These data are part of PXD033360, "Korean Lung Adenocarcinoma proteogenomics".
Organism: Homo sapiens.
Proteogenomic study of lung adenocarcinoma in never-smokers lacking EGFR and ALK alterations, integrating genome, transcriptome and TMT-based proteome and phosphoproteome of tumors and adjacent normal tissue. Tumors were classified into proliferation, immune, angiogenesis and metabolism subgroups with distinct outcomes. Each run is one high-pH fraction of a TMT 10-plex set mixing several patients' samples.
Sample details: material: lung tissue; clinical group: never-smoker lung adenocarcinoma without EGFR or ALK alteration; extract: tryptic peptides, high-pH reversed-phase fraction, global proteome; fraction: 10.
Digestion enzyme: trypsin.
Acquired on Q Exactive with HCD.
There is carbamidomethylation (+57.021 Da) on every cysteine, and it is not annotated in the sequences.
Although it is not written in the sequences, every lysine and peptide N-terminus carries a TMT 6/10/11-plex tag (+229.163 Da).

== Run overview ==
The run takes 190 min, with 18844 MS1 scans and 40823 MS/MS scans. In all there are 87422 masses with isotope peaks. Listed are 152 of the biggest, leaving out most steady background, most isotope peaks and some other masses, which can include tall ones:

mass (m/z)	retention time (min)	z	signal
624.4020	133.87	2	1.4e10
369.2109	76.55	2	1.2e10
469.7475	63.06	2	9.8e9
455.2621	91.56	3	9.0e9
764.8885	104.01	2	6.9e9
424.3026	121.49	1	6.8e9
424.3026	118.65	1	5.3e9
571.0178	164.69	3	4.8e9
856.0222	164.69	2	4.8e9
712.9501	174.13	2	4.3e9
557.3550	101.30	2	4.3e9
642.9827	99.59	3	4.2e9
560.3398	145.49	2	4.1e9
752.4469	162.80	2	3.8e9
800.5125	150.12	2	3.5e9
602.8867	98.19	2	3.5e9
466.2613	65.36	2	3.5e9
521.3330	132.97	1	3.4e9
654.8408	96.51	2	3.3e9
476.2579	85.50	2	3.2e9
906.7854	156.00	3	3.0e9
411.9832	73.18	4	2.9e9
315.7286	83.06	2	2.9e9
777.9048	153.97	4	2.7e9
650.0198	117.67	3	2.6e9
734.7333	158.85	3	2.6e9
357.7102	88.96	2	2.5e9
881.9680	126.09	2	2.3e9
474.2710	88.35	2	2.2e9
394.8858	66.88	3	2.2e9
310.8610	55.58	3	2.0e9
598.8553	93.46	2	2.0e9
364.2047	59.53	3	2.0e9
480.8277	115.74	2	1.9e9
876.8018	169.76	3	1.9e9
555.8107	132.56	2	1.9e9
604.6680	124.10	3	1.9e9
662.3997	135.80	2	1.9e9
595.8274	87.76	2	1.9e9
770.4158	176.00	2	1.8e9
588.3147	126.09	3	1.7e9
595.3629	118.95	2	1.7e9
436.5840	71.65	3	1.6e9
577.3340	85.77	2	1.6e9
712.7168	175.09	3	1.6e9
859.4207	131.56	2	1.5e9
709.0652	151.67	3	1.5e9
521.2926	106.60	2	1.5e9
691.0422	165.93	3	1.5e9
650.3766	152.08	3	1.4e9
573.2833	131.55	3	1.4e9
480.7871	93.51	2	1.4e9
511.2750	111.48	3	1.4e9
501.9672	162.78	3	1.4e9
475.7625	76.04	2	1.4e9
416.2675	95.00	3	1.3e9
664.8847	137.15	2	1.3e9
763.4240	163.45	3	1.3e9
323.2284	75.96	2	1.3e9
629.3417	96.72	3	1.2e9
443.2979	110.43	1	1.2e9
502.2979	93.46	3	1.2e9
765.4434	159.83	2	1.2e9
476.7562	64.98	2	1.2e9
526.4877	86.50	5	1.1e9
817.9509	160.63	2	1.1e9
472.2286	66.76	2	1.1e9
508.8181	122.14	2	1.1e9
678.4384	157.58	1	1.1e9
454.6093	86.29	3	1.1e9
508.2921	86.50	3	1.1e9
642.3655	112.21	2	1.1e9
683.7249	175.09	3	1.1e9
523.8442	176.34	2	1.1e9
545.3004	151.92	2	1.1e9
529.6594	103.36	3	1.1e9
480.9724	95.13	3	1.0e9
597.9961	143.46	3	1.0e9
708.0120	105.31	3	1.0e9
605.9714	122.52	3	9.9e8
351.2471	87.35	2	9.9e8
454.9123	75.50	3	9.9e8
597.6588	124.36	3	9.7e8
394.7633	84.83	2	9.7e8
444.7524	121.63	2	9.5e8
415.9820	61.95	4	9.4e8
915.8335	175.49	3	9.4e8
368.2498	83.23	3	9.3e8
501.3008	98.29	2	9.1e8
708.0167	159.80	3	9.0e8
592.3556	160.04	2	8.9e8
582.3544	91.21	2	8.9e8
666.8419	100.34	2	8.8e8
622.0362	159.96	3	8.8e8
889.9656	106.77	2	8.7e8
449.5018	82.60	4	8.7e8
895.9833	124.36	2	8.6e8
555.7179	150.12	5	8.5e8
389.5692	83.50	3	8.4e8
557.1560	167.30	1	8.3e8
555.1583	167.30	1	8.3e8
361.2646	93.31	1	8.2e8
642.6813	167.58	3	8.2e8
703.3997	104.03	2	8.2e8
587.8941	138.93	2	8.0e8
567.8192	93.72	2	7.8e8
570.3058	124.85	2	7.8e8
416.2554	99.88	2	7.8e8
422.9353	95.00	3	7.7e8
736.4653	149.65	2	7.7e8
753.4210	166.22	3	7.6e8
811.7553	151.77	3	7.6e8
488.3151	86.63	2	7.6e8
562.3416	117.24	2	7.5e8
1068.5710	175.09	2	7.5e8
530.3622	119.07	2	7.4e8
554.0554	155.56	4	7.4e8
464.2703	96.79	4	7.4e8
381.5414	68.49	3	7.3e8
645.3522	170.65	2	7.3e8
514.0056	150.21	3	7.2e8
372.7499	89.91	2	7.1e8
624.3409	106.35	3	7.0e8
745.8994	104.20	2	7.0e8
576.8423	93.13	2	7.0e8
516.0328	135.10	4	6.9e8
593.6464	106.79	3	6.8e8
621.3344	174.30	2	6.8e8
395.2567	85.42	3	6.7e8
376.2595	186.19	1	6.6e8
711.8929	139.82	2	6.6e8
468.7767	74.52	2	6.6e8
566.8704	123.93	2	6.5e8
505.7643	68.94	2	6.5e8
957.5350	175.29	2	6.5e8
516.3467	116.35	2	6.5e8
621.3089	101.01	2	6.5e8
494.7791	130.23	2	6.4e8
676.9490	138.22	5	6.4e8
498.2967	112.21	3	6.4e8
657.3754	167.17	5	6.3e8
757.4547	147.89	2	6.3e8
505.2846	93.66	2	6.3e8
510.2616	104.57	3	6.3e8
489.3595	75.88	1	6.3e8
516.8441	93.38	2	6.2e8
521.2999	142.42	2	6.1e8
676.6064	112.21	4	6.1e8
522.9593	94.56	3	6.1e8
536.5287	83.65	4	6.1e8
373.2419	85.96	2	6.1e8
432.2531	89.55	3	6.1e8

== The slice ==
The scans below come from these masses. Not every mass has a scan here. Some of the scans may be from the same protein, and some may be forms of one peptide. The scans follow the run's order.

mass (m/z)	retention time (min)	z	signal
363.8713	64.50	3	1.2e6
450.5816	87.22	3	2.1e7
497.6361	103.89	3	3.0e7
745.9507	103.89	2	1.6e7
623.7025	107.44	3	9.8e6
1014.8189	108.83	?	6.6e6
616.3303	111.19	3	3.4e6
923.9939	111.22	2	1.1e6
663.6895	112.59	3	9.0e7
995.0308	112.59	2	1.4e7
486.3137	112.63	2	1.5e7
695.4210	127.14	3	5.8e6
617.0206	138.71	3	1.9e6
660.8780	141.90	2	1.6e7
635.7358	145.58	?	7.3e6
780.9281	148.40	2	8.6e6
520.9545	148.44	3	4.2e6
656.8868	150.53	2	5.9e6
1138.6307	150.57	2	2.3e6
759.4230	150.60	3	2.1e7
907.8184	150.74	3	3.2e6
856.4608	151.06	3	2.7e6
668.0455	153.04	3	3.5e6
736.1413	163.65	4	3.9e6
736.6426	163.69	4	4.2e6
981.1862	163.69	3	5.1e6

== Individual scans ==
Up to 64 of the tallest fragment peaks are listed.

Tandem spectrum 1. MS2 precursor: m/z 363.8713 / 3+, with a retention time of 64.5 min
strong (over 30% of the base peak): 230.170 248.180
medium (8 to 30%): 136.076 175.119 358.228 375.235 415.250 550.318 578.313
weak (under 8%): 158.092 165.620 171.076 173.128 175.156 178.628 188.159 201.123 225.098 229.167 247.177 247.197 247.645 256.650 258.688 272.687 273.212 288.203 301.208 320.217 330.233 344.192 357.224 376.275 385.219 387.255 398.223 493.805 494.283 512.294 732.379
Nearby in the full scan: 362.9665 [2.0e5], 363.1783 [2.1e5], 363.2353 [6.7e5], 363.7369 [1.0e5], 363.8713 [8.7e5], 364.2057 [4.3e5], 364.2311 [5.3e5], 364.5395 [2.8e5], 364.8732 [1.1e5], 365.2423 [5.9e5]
Fragment matches: 230.170 whole tag | 415.250 b2 | 375.235 y3 | 136.076 immonium Y | 175.119 y1 | 550.318 a3 | 358.228 b1 | 578.313 b3 | 512.294 y4 | 173.128 internal SL-CO | 330.233 a1 | 256.650 y4++ | 158.092 y1-NH3 | 288.203 y2 | 494.283 y4-H2O | 225.098 internal HS | 201.123 internal SL | 387.255 a2 | 732.379 y6 | 247.645 y4-H2O++ | 398.223 b2-NH3 | 357.224 y3-H2O
Interpretation: QGYHSLR
Assignment confidence: secure
Alternative assignments: none
Source protein: Methylenetetrahydrofolate reductase (NADPH) (MTHFR, P42898)

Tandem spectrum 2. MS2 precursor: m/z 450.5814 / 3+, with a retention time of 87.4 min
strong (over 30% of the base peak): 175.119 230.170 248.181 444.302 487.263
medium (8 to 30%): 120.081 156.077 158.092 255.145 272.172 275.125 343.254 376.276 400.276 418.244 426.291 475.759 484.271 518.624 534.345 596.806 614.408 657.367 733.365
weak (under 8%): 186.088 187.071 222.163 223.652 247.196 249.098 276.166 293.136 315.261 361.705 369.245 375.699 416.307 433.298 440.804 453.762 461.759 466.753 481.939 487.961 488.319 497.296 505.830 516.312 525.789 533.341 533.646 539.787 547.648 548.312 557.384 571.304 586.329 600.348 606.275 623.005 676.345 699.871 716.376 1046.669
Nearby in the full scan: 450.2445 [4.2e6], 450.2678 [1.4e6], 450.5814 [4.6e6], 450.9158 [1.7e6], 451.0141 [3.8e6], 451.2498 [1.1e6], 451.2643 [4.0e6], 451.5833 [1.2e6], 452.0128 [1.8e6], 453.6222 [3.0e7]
Fragment matches: 230.170 whole tag | 175.119 y1 | 487.263 y4 | 120.081 immonium F | 272.172 y2 | 657.367 y6 | 255.145 y2-NH3 | 733.365 b4-NH3 | 158.092 y1-NH3 | 475.759 b6++ | 533.341 b2 | 539.787 b7++ | 466.753 b6-H2O++ | 375.699 b4++ | 600.348 y5 | 676.345 b3-NH3 | 516.312 b2-NH3
Interpretation: RFCGLSQPR
Assignment confidence: secure
Alternative assignments: none
Source protein: Eosinophil peroxidase (EPX, P11678)

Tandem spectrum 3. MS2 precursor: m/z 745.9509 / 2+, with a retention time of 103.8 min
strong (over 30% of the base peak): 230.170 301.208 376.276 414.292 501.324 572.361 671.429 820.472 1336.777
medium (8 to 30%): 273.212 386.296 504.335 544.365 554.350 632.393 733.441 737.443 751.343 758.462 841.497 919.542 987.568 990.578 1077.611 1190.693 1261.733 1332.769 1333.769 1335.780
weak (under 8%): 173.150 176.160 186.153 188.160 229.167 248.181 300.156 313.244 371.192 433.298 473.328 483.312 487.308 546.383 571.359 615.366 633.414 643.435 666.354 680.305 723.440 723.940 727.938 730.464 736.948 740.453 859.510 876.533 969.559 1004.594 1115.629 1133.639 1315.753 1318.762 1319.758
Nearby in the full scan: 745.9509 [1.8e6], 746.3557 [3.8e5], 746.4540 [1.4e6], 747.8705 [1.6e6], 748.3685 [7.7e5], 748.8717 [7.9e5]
Fragment matches: 230.170 whole tag | 301.208 b1 | 572.361 b4 | 671.429 b5 | 820.472 y5 | 376.276 y1 | 501.324 b3 | 414.292 b2 | 1077.611 y8 | 273.212 a1 | 504.335 y2 | 1190.693 y9 | 758.462 b6 | 733.441 y4 | 632.393 y3 | 919.542 y6 | 386.296 a2 | 841.497 b7-H2O | 990.578 y7 | 987.568 b8 | 737.443 p-NH3++ | 554.350 b4-H2O | 544.365 a4 | 736.948 p-H2O++ | 859.510 b7 | 473.328 a3 | 643.435 a5 | 740.453 b6-H2O | 1115.629 b9 | 615.366 y3-NH3 | 969.559 b8-H2O | 487.308 y2-NH3 | 483.312 b3-H2O | 730.464 a6
Interpretation: ALSAVSTQQK
Assignment confidence: secure
Alternative assignments: none
Source protein: Golgin subfamily A member 2 (GOLGA2, Q08379)

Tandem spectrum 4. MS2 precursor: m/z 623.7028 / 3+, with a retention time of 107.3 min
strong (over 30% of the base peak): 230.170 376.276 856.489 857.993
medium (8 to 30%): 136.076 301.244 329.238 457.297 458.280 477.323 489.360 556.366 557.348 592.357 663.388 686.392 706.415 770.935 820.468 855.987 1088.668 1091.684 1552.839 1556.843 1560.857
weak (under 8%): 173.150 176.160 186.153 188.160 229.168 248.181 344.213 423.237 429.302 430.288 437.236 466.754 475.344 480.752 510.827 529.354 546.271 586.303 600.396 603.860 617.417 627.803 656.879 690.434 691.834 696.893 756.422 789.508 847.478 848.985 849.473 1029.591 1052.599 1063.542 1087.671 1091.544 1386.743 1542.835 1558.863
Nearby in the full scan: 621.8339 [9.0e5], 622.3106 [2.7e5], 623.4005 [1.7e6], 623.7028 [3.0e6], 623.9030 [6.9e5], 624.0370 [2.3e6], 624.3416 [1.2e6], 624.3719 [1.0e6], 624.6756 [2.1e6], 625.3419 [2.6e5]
Fragment matches: 230.170 whole tag | 376.276 y1 | 663.388 y4 | 458.280 b2 | 329.238 b1 | 592.357 y6++ | 686.392 b4 | 301.244 a1 | 770.935 y9++ | 477.323 y2 | 706.415 y8++ | 136.076 immonium Y | 557.348 b3 | 656.879 y7++ | 696.893 b8++ | 510.827 y5++ | 529.354 a3 | 603.860 b6++ | 430.288 a2
Interpretation: VQ(+0.98)VEYKGETK
Assignment confidence: secure
Alternative assignments: none
Source protein: Heat shock cognate 71 kDa protein (HSPA8, P11142) (or a close relative)

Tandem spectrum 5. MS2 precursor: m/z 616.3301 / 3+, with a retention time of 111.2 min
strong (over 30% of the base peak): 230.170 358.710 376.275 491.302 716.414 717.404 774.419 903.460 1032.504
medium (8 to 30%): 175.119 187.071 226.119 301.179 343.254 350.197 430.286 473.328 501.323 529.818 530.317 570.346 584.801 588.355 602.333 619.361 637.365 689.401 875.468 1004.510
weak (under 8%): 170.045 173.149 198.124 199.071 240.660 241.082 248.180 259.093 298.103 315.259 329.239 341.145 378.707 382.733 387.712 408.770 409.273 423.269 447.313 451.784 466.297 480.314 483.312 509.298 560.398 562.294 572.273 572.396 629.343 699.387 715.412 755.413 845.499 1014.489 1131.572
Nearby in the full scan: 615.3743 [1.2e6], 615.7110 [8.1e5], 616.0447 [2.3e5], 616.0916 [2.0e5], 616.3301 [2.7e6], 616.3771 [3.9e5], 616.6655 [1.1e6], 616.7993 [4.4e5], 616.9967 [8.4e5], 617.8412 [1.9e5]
Fragment matches: 716.414 y4 | 1032.504 b8 | 376.275 y1 | 230.170 whole tag | 903.460 b7 | 491.302 y2 | 717.404 b5 | 774.419 b6 | 358.710 y4++ | 619.361 y3 | 501.323 b3 | 588.355 b4 | 350.197 y4-NH3++ | 1004.510 a8 | 473.328 a3 | 187.071 internal EG | 602.333 y3-NH3 | 343.254 b1 | 875.468 a7 | 430.286 b2 | 226.119 internal PQ | 570.346 b4-H2O | 689.401 a5 | 301.179 y3-H2O++ | 241.082 internal EE-H2O | 315.259 a1 | 1131.572 b9 | 699.387 b5-H2O | 198.124 internal PQ-CO | 1014.489 b8-H2O | 483.312 b3-H2O | 259.093 internal EE | 341.145 internal PQD
Interpretation: LSASEGEEVPQDK
Assignment confidence: secure
Alternative assignments: none
Source protein: Apoptosis-inducing factor 1, mitochondrial (AIFM1, O95831)

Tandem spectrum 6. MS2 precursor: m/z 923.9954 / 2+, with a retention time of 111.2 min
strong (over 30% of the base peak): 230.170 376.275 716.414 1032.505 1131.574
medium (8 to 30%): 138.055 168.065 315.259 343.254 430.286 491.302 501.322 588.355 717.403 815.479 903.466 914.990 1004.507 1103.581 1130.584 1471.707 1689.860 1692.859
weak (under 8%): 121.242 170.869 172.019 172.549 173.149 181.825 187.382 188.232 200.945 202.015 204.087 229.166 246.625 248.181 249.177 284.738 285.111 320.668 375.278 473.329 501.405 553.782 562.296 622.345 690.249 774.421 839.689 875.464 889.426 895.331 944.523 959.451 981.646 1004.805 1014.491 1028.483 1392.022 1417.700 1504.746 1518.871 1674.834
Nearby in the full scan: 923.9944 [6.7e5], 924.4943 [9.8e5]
The same neutral mass as scan 5, in a different charge state and at about the same time. Recurring here: scan 5's b5, b6, b7, b8, b9, y1, y2 and y4.
Fragment matches: 716.414 y4 | 230.170 whole tag | 376.275 y1 | 1032.505 b8 | 1131.574 b9 | 903.466 b7 | 717.403 b5 | 343.254 b1 | 430.286 b2 | 315.259 a1 | 491.302 y2 | 914.990 p-H2O++ | 501.322 b3 | 588.355 b4 | 1004.507 a8 | 1103.581 a9 | 1130.584 y8 | 1471.707 b12 | 815.479 y5 | 1504.746 y12 | 875.464 a7 | 774.421 b6 | 1417.700 y11 | 944.523 y6 | 1014.491 b8-H2O | 473.329 a3
Interpretation: LSASEGEEVPQDK
Assignment confidence: secure
Alternative assignments: none
Source protein: Apoptosis-inducing factor 1, mitochondrial (AIFM1, O95831)

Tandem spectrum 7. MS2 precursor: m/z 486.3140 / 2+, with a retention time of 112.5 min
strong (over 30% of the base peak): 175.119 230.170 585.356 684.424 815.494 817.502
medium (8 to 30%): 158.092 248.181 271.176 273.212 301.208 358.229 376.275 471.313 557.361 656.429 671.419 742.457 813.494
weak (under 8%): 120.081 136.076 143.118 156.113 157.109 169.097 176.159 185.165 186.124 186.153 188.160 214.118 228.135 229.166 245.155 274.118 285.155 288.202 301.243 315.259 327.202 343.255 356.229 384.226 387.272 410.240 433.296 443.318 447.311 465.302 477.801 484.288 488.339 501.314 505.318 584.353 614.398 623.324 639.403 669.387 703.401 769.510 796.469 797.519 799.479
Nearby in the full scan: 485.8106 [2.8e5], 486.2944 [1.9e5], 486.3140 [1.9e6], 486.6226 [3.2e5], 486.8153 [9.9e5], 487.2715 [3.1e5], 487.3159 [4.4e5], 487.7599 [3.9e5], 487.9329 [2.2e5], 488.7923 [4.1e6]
Fragment matches: 585.356 b4 | 175.119 y1 | 230.170 whole tag | 684.424 b5 | 471.313 b3 | 656.429 a5 | 358.229 b2 | 671.419 y6 | 158.092 y1-NH3 | 271.176 y2-NH3 | 301.208 b1 | 273.212 a1 | 557.361 a4 | 443.318 a3 | 484.288 y4-NH3 | 285.155 internal GLN | 288.202 y2 | 501.314 y4 | 186.124 internal NV-CO | 387.272 y3 | 157.109 y1-H2O | 214.118 internal NV | 327.202 internal LNV | 614.398 y5 | 384.226 internal GLNV | 228.135 internal LN | 477.801 p-NH3++
Interpretation: AGLNVLR
Assignment confidence: secure
Alternative assignments: none
Source protein: Heat shock cognate 71 kDa protein (HSPA8, P11142) (or a close relative)

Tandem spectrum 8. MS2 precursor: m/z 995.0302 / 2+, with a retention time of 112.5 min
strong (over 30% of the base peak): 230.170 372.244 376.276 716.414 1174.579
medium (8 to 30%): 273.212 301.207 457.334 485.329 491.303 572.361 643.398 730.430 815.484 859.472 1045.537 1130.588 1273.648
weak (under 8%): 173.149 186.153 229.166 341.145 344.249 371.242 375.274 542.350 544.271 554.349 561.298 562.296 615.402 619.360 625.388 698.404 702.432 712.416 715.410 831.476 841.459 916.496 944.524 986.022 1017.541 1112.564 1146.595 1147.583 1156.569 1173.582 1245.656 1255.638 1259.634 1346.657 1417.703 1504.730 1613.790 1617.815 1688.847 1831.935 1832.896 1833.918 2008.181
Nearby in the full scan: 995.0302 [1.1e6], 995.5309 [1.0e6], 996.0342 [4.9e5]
Relative to scan 6, the neutral mass is about 142.07 Da heavier. Recurring here: that scan's y1, y2, y4, y5, y6, y8, y11 and y12. Shifted by that mass: scan 6's b1 to 485.329 (b3 here), b2 to 572.361 (b4 here), b3 to 643.398 (b5 here), b4 to 730.430 (b6 here), b5 to 859.472 (b7 here).
Fragment matches: 716.414 y4 | 376.276 y1 | 230.170 whole tag | 372.244 b2 | 1174.579 b10 | 485.329 b3 | 301.207 b1 | 572.361 b4 | 1273.648 b11 | 1045.537 b9 | 643.398 b5 | 859.472 b7 | 730.430 b6 | 491.303 y2 | 1130.588 y8 | 815.484 y5 | 273.212 a1 | 457.334 a3 | 344.249 a2 | 916.496 b8 | 1245.656 a11 | 1504.730 y12 | 1346.657 y10 | 986.022 p-H2O++ | 944.524 y6 | 1613.790 b14 | 1017.541 a9 | 625.388 b5-H2O | 615.402 a5 | 554.349 b4-H2O | 1417.703 y11 | 341.145 internal PQD | 1617.815 y13 | 1259.634 y9 | 619.360 y3 | 712.416 b6-H2O | 698.404 y4-H2O | 702.432 a6 | 1255.638 b11-H2O | 1156.569 b10-H2O | 1688.847 y14 | 831.476 a7 | 841.459 b7-H2O
Interpretation: AALSASEGEEVPQDK
Assignment confidence: secure
Alternative assignments: none
Source protein: Apoptosis-inducing factor 1, mitochondrial (AIFM1, O95831)

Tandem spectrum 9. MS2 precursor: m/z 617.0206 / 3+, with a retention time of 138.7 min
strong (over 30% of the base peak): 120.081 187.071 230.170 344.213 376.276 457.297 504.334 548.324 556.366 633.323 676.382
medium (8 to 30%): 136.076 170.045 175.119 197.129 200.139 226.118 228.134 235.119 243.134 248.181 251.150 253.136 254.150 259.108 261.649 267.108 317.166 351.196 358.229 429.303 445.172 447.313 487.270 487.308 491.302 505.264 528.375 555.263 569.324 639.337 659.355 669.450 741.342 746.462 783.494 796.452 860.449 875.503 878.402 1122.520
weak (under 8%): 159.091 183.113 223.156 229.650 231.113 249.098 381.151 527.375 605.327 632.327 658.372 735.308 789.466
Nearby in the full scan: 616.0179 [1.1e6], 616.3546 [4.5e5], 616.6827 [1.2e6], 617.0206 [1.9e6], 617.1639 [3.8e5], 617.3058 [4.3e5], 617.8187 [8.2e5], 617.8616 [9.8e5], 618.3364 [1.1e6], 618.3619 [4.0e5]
Fragment matches: 376.276 y1 | 230.170 whole tag | 633.323 b4 | 504.334 y2 | 505.264 b3 | 487.308 y2-NH3 | 796.452 b6-CH4SO | 860.449 b6 | 746.462 y4 | 875.503 y5 | 569.324 b4-CH4SO | 358.229 b2 | 605.327 a4
Interpretation: AGM(+15.99)QLNLEELQK selected as M+1
Assignment confidence: probable
Alternative assignments: none
Source protein: Golgin subfamily A member 2 (GOLGA2, Q08379)

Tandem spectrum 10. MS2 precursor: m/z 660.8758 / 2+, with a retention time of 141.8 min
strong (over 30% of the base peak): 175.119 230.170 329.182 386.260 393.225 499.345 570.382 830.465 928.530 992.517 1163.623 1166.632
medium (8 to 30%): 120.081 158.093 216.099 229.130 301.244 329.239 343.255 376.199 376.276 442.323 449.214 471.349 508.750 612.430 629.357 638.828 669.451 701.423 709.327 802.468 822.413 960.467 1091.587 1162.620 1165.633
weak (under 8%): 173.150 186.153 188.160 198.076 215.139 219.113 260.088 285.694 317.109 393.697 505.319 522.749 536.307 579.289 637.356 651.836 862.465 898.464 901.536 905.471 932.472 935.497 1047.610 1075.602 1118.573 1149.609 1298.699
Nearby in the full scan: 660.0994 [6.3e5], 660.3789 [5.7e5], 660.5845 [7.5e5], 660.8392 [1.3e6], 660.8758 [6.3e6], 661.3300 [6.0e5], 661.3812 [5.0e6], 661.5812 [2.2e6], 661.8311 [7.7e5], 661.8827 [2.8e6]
Fragment matches: 230.170 whole tag | 393.225 y3 | 175.119 y1 | 928.530 b8 | 992.517 y10 | 499.345 b3 | 386.260 b2 | 301.244 a1 | 120.081 immonium F | 329.239 b1 | 822.413 y8 | 612.430 b4 | 158.093 y1-NH3 | 471.349 a3 | 709.327 y7 | 229.130 y2-NH3 | 669.451 b5 | 376.199 y3-NH3 | 935.497 y9 | 1075.602 b9 | 317.109 internal GSGD | 260.088 internal SGD | 219.113 internal FA | 1047.610 a9
Interpretation: VGILGSGDFAR
Assignment confidence: secure
Alternative assignments: none
Source protein: Metalloreductase STEAP3 (STEAP3, Q658P3)

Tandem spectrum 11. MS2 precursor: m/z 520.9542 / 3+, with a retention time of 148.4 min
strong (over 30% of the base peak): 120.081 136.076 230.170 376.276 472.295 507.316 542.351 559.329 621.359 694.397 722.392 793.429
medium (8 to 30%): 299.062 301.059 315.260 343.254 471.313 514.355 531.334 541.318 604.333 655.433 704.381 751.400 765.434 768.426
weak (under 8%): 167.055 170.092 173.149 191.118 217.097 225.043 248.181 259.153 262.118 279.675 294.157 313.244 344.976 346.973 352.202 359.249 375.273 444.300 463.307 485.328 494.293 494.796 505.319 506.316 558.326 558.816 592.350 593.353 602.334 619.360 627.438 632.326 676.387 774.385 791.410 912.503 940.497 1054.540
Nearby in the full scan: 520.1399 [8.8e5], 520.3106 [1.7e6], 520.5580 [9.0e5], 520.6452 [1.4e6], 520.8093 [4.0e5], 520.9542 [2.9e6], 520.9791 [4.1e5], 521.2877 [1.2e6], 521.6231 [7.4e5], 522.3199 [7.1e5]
Fragment matches: 120.081 immonium F | 376.276 y1 | 559.329 b3 | 722.392 b4 | 230.170 whole tag | 793.429 b5 | 507.316 y2 | 621.359 y3 | 136.076 immonium Y | 694.397 a4 | 472.295 b2 | 604.333 y3-NH3 | 343.254 b1 | 541.318 b3-H2O | 704.381 b4-H2O | 751.400 y4-NH3 | 315.260 a1 | 765.434 a5 | 531.334 a3 | 768.426 y4 | 940.497 b6 | 444.300 a2 | 262.118 internal FN | 1054.540 b7 | 912.503 a6 | 359.249 y1-NH3
Interpretation: LESYAFNMK
Assignment confidence: secure
Alternative assignments: none
Source protein: Heat shock cognate 71 kDa protein (HSPA8, P11142) (or a close relative)

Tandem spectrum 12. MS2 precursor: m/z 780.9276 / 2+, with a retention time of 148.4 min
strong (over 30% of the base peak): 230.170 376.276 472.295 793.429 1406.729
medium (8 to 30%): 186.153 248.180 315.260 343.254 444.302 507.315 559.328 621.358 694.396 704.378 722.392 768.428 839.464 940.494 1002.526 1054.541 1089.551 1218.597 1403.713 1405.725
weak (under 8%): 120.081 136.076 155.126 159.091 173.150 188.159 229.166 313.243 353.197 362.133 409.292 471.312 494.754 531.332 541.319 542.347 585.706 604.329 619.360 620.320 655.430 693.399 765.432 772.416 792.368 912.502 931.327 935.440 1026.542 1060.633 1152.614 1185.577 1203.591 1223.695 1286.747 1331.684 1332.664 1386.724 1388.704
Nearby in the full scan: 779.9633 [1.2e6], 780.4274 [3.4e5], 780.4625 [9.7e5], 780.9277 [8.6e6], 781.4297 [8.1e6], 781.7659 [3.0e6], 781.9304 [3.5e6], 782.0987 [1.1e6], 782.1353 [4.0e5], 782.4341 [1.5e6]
Same neutral mass as scan 11, at another charge and at about the same time. Shared peaks include scan 11's b4, b5, b6, b7, y1, y2, y3 and y4.
Fragment matches: 230.170 whole tag | 376.276 y1 | 793.429 b5 | 472.295 b2 | 343.254 b1 | 722.392 b4 | 559.328 b3 | 621.358 y3 | 315.260 a1 | 507.315 y2 | 768.428 y4 | 694.396 a4 | 839.464 y5 | 940.494 b6 | 1054.541 b7 | 1218.597 y8 | 1089.551 y7 | 704.378 b4-H2O | 444.302 a2 | 1002.526 y6 | 136.076 immonium Y | 120.081 immonium F | 912.502 a6 | 1185.577 b8 | 772.416 p-NH3++ | 531.332 a3 | 765.432 a5 | 541.319 b3-H2O | 604.329 y3-NH3 | 1026.542 a7
Interpretation: LESYAFNMK
Assignment confidence: secure
Alternative assignments: none
Source protein: Heat shock cognate 71 kDa protein (HSPA8, P11142) (or a close relative)

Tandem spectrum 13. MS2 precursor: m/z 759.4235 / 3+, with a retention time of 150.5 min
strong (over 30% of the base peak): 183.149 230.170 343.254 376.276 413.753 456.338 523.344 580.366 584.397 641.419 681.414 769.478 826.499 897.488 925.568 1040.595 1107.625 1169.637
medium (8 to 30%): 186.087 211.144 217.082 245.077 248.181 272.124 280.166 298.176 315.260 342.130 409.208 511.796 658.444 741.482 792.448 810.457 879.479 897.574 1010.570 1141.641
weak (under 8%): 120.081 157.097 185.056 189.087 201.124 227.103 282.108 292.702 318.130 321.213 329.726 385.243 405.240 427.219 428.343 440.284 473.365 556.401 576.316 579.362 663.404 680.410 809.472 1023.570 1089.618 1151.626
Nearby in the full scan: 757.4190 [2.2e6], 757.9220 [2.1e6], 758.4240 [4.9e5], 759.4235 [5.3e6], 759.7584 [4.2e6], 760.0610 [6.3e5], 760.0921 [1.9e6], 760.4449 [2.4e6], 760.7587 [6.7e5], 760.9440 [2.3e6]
Fragment matches: 580.366 y3 | 681.414 y4 | 376.276 y1 | 1169.637 b9 | 826.499 b6 | 1040.595 b8 | 584.397 b3 | 897.488 y6 | 230.170 whole tag | 456.338 b2 | 769.478 b5 | 523.344 y2 | 183.149 internal PL-CO | 343.254 b1 | 925.568 b7 | 641.419 b4 | 1107.625 y8 | 810.457 y5 | 245.077 internal DE | 211.144 internal PL | 280.166 internal PLS-H2O | 315.260 a1 | 298.176 internal PLS | 897.574 a7 | 741.482 a5 | 792.448 y5-H2O | 1141.641 a9 | 342.130 internal DEP | 217.082 internal SE | 1010.570 y7 | 879.479 y6-H2O | 272.124 internal GVD | 186.087 internal QG | 157.097 internal GV | 120.081 immonium F | 427.219 internal EPLS | 809.472 b6-NH3 | 556.401 a3 | 428.343 a2 | 189.087 internal SE-CO | 1089.618 y8-H2O | 1023.570 b8-NH3 | 663.404 y4-H2O | 1151.626 b9-H2O | 201.124 internal LS | 227.103 internal EP | 318.130 internal SET
Interpretation: IIQGQGVDEPLSETGFK
Assignment confidence: secure
Alternative assignments: none
Source protein: Fructose-2,6-bisphosphatase TIGAR (TIGAR, Q9NQ88)

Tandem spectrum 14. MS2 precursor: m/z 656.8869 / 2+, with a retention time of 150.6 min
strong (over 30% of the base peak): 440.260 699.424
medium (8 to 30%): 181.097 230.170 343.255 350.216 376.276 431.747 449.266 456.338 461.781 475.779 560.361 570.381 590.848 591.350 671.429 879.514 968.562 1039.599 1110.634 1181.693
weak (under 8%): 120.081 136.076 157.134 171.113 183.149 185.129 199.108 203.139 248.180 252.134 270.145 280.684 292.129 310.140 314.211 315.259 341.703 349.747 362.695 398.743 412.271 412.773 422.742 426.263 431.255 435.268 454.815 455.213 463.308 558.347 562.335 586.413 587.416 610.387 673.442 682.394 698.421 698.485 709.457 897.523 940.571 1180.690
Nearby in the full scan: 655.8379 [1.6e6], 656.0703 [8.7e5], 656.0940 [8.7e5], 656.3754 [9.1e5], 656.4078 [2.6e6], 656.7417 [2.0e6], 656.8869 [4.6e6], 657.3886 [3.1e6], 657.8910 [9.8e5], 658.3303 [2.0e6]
Fragment matches: 699.424 b4 | 570.381 b3 | 230.170 whole tag | 879.514 b6-H2O | 456.338 b2 | 343.255 b1 | 671.429 a4 | 1039.599 b8 | 968.562 b7 | 1110.634 b9 | 897.523 b6 | 252.134 internal PTA-H2O | 203.139 y2 | 315.259 a1 | 940.571 a7 | 682.394 b4-NH3 | 185.129 y2-H2O | 270.145 internal PTA
Interpretation: IINEPTAAAIA
Assignment confidence: secure
Alternative assignments: none
Source protein: Heat shock cognate 71 kDa protein (HSPA8, P11142) (or a close relative)

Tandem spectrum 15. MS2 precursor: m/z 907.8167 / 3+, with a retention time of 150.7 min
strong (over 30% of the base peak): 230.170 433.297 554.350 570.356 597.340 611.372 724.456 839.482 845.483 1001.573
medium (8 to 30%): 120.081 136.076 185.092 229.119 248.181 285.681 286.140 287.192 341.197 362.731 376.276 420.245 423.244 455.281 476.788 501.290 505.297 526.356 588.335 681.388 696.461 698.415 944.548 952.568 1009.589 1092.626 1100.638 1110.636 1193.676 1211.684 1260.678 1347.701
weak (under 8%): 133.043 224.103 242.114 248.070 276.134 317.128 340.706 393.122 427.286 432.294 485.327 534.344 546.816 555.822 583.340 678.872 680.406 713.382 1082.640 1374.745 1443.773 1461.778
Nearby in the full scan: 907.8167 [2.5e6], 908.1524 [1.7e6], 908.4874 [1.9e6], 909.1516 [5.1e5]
Fragment matches: 839.482 b7 | 433.297 y2 | 570.356 y3 | 1001.573 y7 | 554.350 b4 | 845.483 y5 | 611.372 b5 | 230.170 whole tag | 724.456 b6 | 455.281 b3 | 1009.589 b9 | 952.568 b8 | 136.076 immonium Y | 285.681 y3++ | 376.276 y1 | 698.415 y4 | 1110.636 b10 | 1193.676 b11-H2O | 1347.701 y10 | 1211.684 b11 | 1100.638 y8 | 681.388 y4-NH3 | 286.140 internal GID | 1260.678 y9 | 423.244 y5++ | 944.548 y6 | 287.192 b1 | 526.356 a4 | 341.197 y4-NH3++ | 696.461 a6 | 501.290 y7++ | 120.081 immonium F | 229.119 internal ID | 1092.626 b10-H2O | 133.043 immonium C(cam) | 1461.778 b13 | 680.406 y4-H2O | 1443.773 b13-H2O | 1374.745 b12 | 317.128 internal CVG | 1082.640 a10 | 427.286 a3 | 276.134 internal FQ | 248.070 internal SC
Interpretation: GPAVGIDLGTTYSCVGVFQHGK
Assignment confidence: secure
Alternative assignments: none
Source protein: Heat shock cognate 71 kDa protein (HSPA8, P11142)

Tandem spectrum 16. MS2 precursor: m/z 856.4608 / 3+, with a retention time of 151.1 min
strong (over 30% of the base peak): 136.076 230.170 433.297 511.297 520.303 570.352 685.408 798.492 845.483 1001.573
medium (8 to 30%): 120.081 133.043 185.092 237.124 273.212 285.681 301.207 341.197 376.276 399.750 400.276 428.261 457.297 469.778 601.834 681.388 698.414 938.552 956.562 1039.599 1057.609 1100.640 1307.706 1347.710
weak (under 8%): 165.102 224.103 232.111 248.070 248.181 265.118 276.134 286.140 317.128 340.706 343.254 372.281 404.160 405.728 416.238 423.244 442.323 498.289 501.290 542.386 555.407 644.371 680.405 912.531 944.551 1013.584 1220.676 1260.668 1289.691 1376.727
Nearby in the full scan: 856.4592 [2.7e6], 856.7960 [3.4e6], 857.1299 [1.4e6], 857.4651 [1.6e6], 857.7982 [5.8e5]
Compared with scan 15, the neutral mass is about 154.07 Da lighter. Recurring here: scan 15's y5, y5++, y6, y7, y7++, y8, y9 and y10. Shifted by that mass: scan 15's b3 to 301.207 (b1 here), b4 to 400.276 (b2 here), b5 to 457.297 (b3 here), b7 to 685.408 (b5 here), b8 to 798.492 (b6 here).
Fragment matches: 433.297 y2 | 685.408 b5 | 570.352 y3 | 230.170 whole tag | 845.483 y5 | 1001.573 y7 | 136.076 immonium Y | 798.492 b6 | 376.276 y1 | 1039.599 b9-H2O | 285.681 y3++ | 457.297 b3 | 301.207 b1 | 956.562 b8 | 400.276 b2 | 698.414 y4 | 1057.609 b9 | 681.388 y4-NH3 | 938.552 b8-H2O | 120.081 immonium F | 1100.640 y8 | 273.212 a1 | 237.124 internal TY-CO | 1307.706 b11 | 341.197 y4-NH3++ | 1347.710 y10 | 133.043 immonium C(cam) | 680.405 y4-H2O | 501.290 y7++ | 317.128 internal CVG | 248.070 internal SC | 1220.676 b10 | 1260.668 y9 | 423.244 y5++ | 944.551 y6 | 276.134 internal FQ | 1289.691 b11-H2O | 265.118 internal TY | 286.140 internal GID | 404.160 internal SCVG | 372.281 a2
Interpretation: AVGIDLGTTYSCVGVFQHGK
Assignment confidence: secure
Alternative assignments: none
Source protein: Heat shock cognate 71 kDa protein (HSPA8, P11142)

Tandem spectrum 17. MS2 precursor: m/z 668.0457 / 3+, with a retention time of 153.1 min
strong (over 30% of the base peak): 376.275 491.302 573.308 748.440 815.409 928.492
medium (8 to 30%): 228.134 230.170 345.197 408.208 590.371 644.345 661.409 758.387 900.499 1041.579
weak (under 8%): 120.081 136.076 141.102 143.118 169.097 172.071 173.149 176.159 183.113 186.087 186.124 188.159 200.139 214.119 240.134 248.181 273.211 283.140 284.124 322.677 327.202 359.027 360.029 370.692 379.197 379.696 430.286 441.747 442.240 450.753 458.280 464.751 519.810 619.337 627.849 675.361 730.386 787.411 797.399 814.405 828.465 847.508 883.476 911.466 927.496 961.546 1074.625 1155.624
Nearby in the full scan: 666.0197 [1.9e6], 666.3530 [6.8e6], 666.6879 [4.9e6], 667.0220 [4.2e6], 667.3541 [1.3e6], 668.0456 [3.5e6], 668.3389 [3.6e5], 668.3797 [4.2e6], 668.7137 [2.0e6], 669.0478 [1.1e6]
Fragment matches: 815.409 b6 | 376.275 y1 | 748.440 y5 | 491.302 y2 | 928.492 b7 | 573.308 b3 | 230.170 whole tag | 590.371 y3 | 644.345 b4 | 661.409 y4 | 758.387 b5 | 228.134 internal LN | 900.499 a7 | 1041.579 b8 | 345.197 b1 | 458.280 b2 | 847.508 y6 | 186.124 internal NV-CO | 214.119 internal NV | 911.466 b7-NH3 | 797.399 b6-H2O | 1155.624 b9 | 961.546 y7 | 787.411 a6 | 430.286 a2 | 327.202 internal LNV | 172.071 internal NG | 186.087 internal AN | 200.139 internal LN-CO | 1074.625 y8
Interpretation: DIDANGILNVSAVDK
Assignment confidence: secure
Alternative assignments: none
Source protein: Heat shock cognate 71 kDa protein (HSPA8, P11142)

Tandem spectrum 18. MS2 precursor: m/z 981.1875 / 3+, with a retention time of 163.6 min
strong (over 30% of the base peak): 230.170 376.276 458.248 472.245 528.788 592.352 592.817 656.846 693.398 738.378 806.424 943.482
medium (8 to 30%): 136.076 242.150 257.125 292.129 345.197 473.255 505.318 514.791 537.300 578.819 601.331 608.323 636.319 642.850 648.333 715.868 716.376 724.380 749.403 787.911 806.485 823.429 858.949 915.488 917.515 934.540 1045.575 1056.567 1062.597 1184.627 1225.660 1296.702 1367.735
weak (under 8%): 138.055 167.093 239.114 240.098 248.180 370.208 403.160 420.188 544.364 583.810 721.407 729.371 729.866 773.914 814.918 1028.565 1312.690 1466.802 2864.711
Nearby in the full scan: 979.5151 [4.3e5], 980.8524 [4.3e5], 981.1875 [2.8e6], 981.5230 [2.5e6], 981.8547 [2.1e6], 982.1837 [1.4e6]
Fragment matches: 656.846 b9++ | 472.245 b6++ | 592.817 b8++ | 806.424 b5 | 738.378 b10++ | 693.398 y4 | 943.482 b6 | 376.276 y1 | 592.352 y3 | 528.788 b7++ | 230.170 whole tag | 749.403 b4 | 806.485 y5 | 787.911 b11++ | 823.429 b12++ | 934.540 y6 | 636.319 b3 | 1367.735 y10 | 1056.567 b7 | 1225.660 y8 | 915.488 a6 | 1062.597 y7 | 136.076 immonium Y | 505.318 y2 | 1296.702 y9 | 473.255 b2 | 1045.575 y7-NH3 | 345.197 b1 | 1184.627 b8 | 257.125 internal QQ | 292.129 internal QY | 917.515 y6-NH3 | 648.333 b9-NH3++ | 242.150 internal LQ | 608.323 a3 | 858.949 b13++ | 583.810 b8-H2O++ | 420.188 internal QQY | 1466.802 y11 | 729.866 b10-NH3++ | 729.371 b10-H2O++ | 1312.690 b9 | 370.208 internal LQQ | 721.407 a4 | 814.918 b12-NH3++
Interpretation: DQYLGHLQQYVAAYQQLTSEK
Assignment confidence: secure
Alternative assignments: none
Source protein: Golgin subfamily A member 2 (GOLGA2, Q08379)

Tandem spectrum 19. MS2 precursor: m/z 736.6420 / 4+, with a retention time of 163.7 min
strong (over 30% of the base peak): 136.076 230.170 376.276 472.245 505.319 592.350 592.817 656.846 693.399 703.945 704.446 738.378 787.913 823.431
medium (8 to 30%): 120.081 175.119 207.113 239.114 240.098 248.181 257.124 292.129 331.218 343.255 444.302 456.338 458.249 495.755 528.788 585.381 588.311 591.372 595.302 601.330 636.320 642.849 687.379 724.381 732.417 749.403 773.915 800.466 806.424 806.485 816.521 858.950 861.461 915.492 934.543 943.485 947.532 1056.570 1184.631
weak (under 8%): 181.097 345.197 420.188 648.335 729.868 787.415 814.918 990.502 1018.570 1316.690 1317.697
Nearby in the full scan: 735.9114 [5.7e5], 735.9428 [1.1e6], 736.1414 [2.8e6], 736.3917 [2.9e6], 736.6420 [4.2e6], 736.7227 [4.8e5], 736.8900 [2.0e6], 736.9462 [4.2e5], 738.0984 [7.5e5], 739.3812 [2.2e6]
Fragment matches: 693.399 y4 | 656.846 b9++ | 136.076 immonium Y | 738.378 b10++ | 592.350 y3 | 376.276 y1 | 230.170 whole tag | 823.431 b12++ | 787.913 b11++ | 592.817 b8++ | 472.245 b6++ | 505.319 y2 | 858.950 b13++ | 806.424 b5 | 292.129 internal QY | 943.485 b6 | 806.485 y5 | 528.788 b7++ | 749.403 b4 | 1056.570 b7 | 636.320 b3 | 1184.631 b8 | 257.124 internal QQ | 934.543 y6 | 915.492 a6 | 345.197 b1 | 729.868 b10-NH3++ | 420.188 internal QQY | 648.335 b9-NH3++ | 814.918 b12-NH3++
Interpretation: DQYLGHLQQYVAAYQQLTSEK selected as M+2
Assignment confidence: secure
Alternative assignments: none
Source protein: Golgin subfamily A member 2 (GOLGA2, Q08379)

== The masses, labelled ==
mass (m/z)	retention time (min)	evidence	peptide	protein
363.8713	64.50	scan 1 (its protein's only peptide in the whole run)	QGYHSLR	MTHFR (rests on one peptide)
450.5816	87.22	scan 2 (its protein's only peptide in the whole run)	RFCGLSQPR	EPX (rests on one peptide)
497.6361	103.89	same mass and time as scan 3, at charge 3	ALSAVSTQQK	GOLGA2
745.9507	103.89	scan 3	ALSAVSTQQK	GOLGA2
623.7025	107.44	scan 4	VQ(+0.98)VEYKGETK	HSPA8 (or a close relative)
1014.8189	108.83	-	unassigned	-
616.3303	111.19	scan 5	LSASEGEEVPQDK	AIFM1
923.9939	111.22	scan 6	LSASEGEEVPQDK	AIFM1
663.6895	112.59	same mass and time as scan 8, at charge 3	AALSASEGEEVPQDK	AIFM1
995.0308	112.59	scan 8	AALSASEGEEVPQDK	AIFM1
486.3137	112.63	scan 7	AGLNVLR	HSPA8 (or a close relative)
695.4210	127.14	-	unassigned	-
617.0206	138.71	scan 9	AGM(+15.99)QLNLEELQK selected as M+1	GOLGA2
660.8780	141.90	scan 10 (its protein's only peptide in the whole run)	VGILGSGDFAR	STEAP3 (rests on one peptide)
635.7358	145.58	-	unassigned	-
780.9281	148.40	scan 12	LESYAFNMK	HSPA8 (or a close relative)
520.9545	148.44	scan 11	LESYAFNMK	HSPA8 (or a close relative)
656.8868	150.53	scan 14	IINEPTAAAIA	HSPA8 (or a close relative)
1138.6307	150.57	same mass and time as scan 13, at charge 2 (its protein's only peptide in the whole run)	IIQGQGVDEPLSETGFK	TIGAR (rests on one peptide)
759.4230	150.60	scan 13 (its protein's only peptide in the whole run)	IIQGQGVDEPLSETGFK	TIGAR (rests on one peptide)
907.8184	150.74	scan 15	GPAVGIDLGTTYSCVGVFQHGK	HSPA8
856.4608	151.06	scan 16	AVGIDLGTTYSCVGVFQHGK	HSPA8
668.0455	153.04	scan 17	DIDANGILNVSAVDK	HSPA8
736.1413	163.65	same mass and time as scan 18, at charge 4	DQYLGHLQQYVAAYQQLTSEK	GOLGA2
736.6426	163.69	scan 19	DQYLGHLQQYVAAYQQLTSEK selected as M+2	GOLGA2
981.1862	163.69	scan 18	DQYLGHLQQYVAAYQQLTSEK	GOLGA2

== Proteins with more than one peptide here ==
- Scans 3, 9, 18 and 19: 3 peptides of Golgin subfamily A member 2 (GOLGA2, Q08379). These scans cover residues 271-280, 329-340 and 613-633 of its 1002 residues.
- Scans 4, 7, 11, 12, 14, 15, 16 and 17: 7 peptides of Heat shock cognate 71 kDa protein (HSPA8, P11142). These scans cover residues 4-25, 103-112, 165-182, 479-493 and 542-550 of its 646 residues. 4 of the peptides could also come from a close relative.
- Scans 5, 6 and 8: 2 peptides of Apoptosis-inducing factor 1, mitochondrial (AIFM1, O95831). These scans cover residues 113-127 of its 613 residues.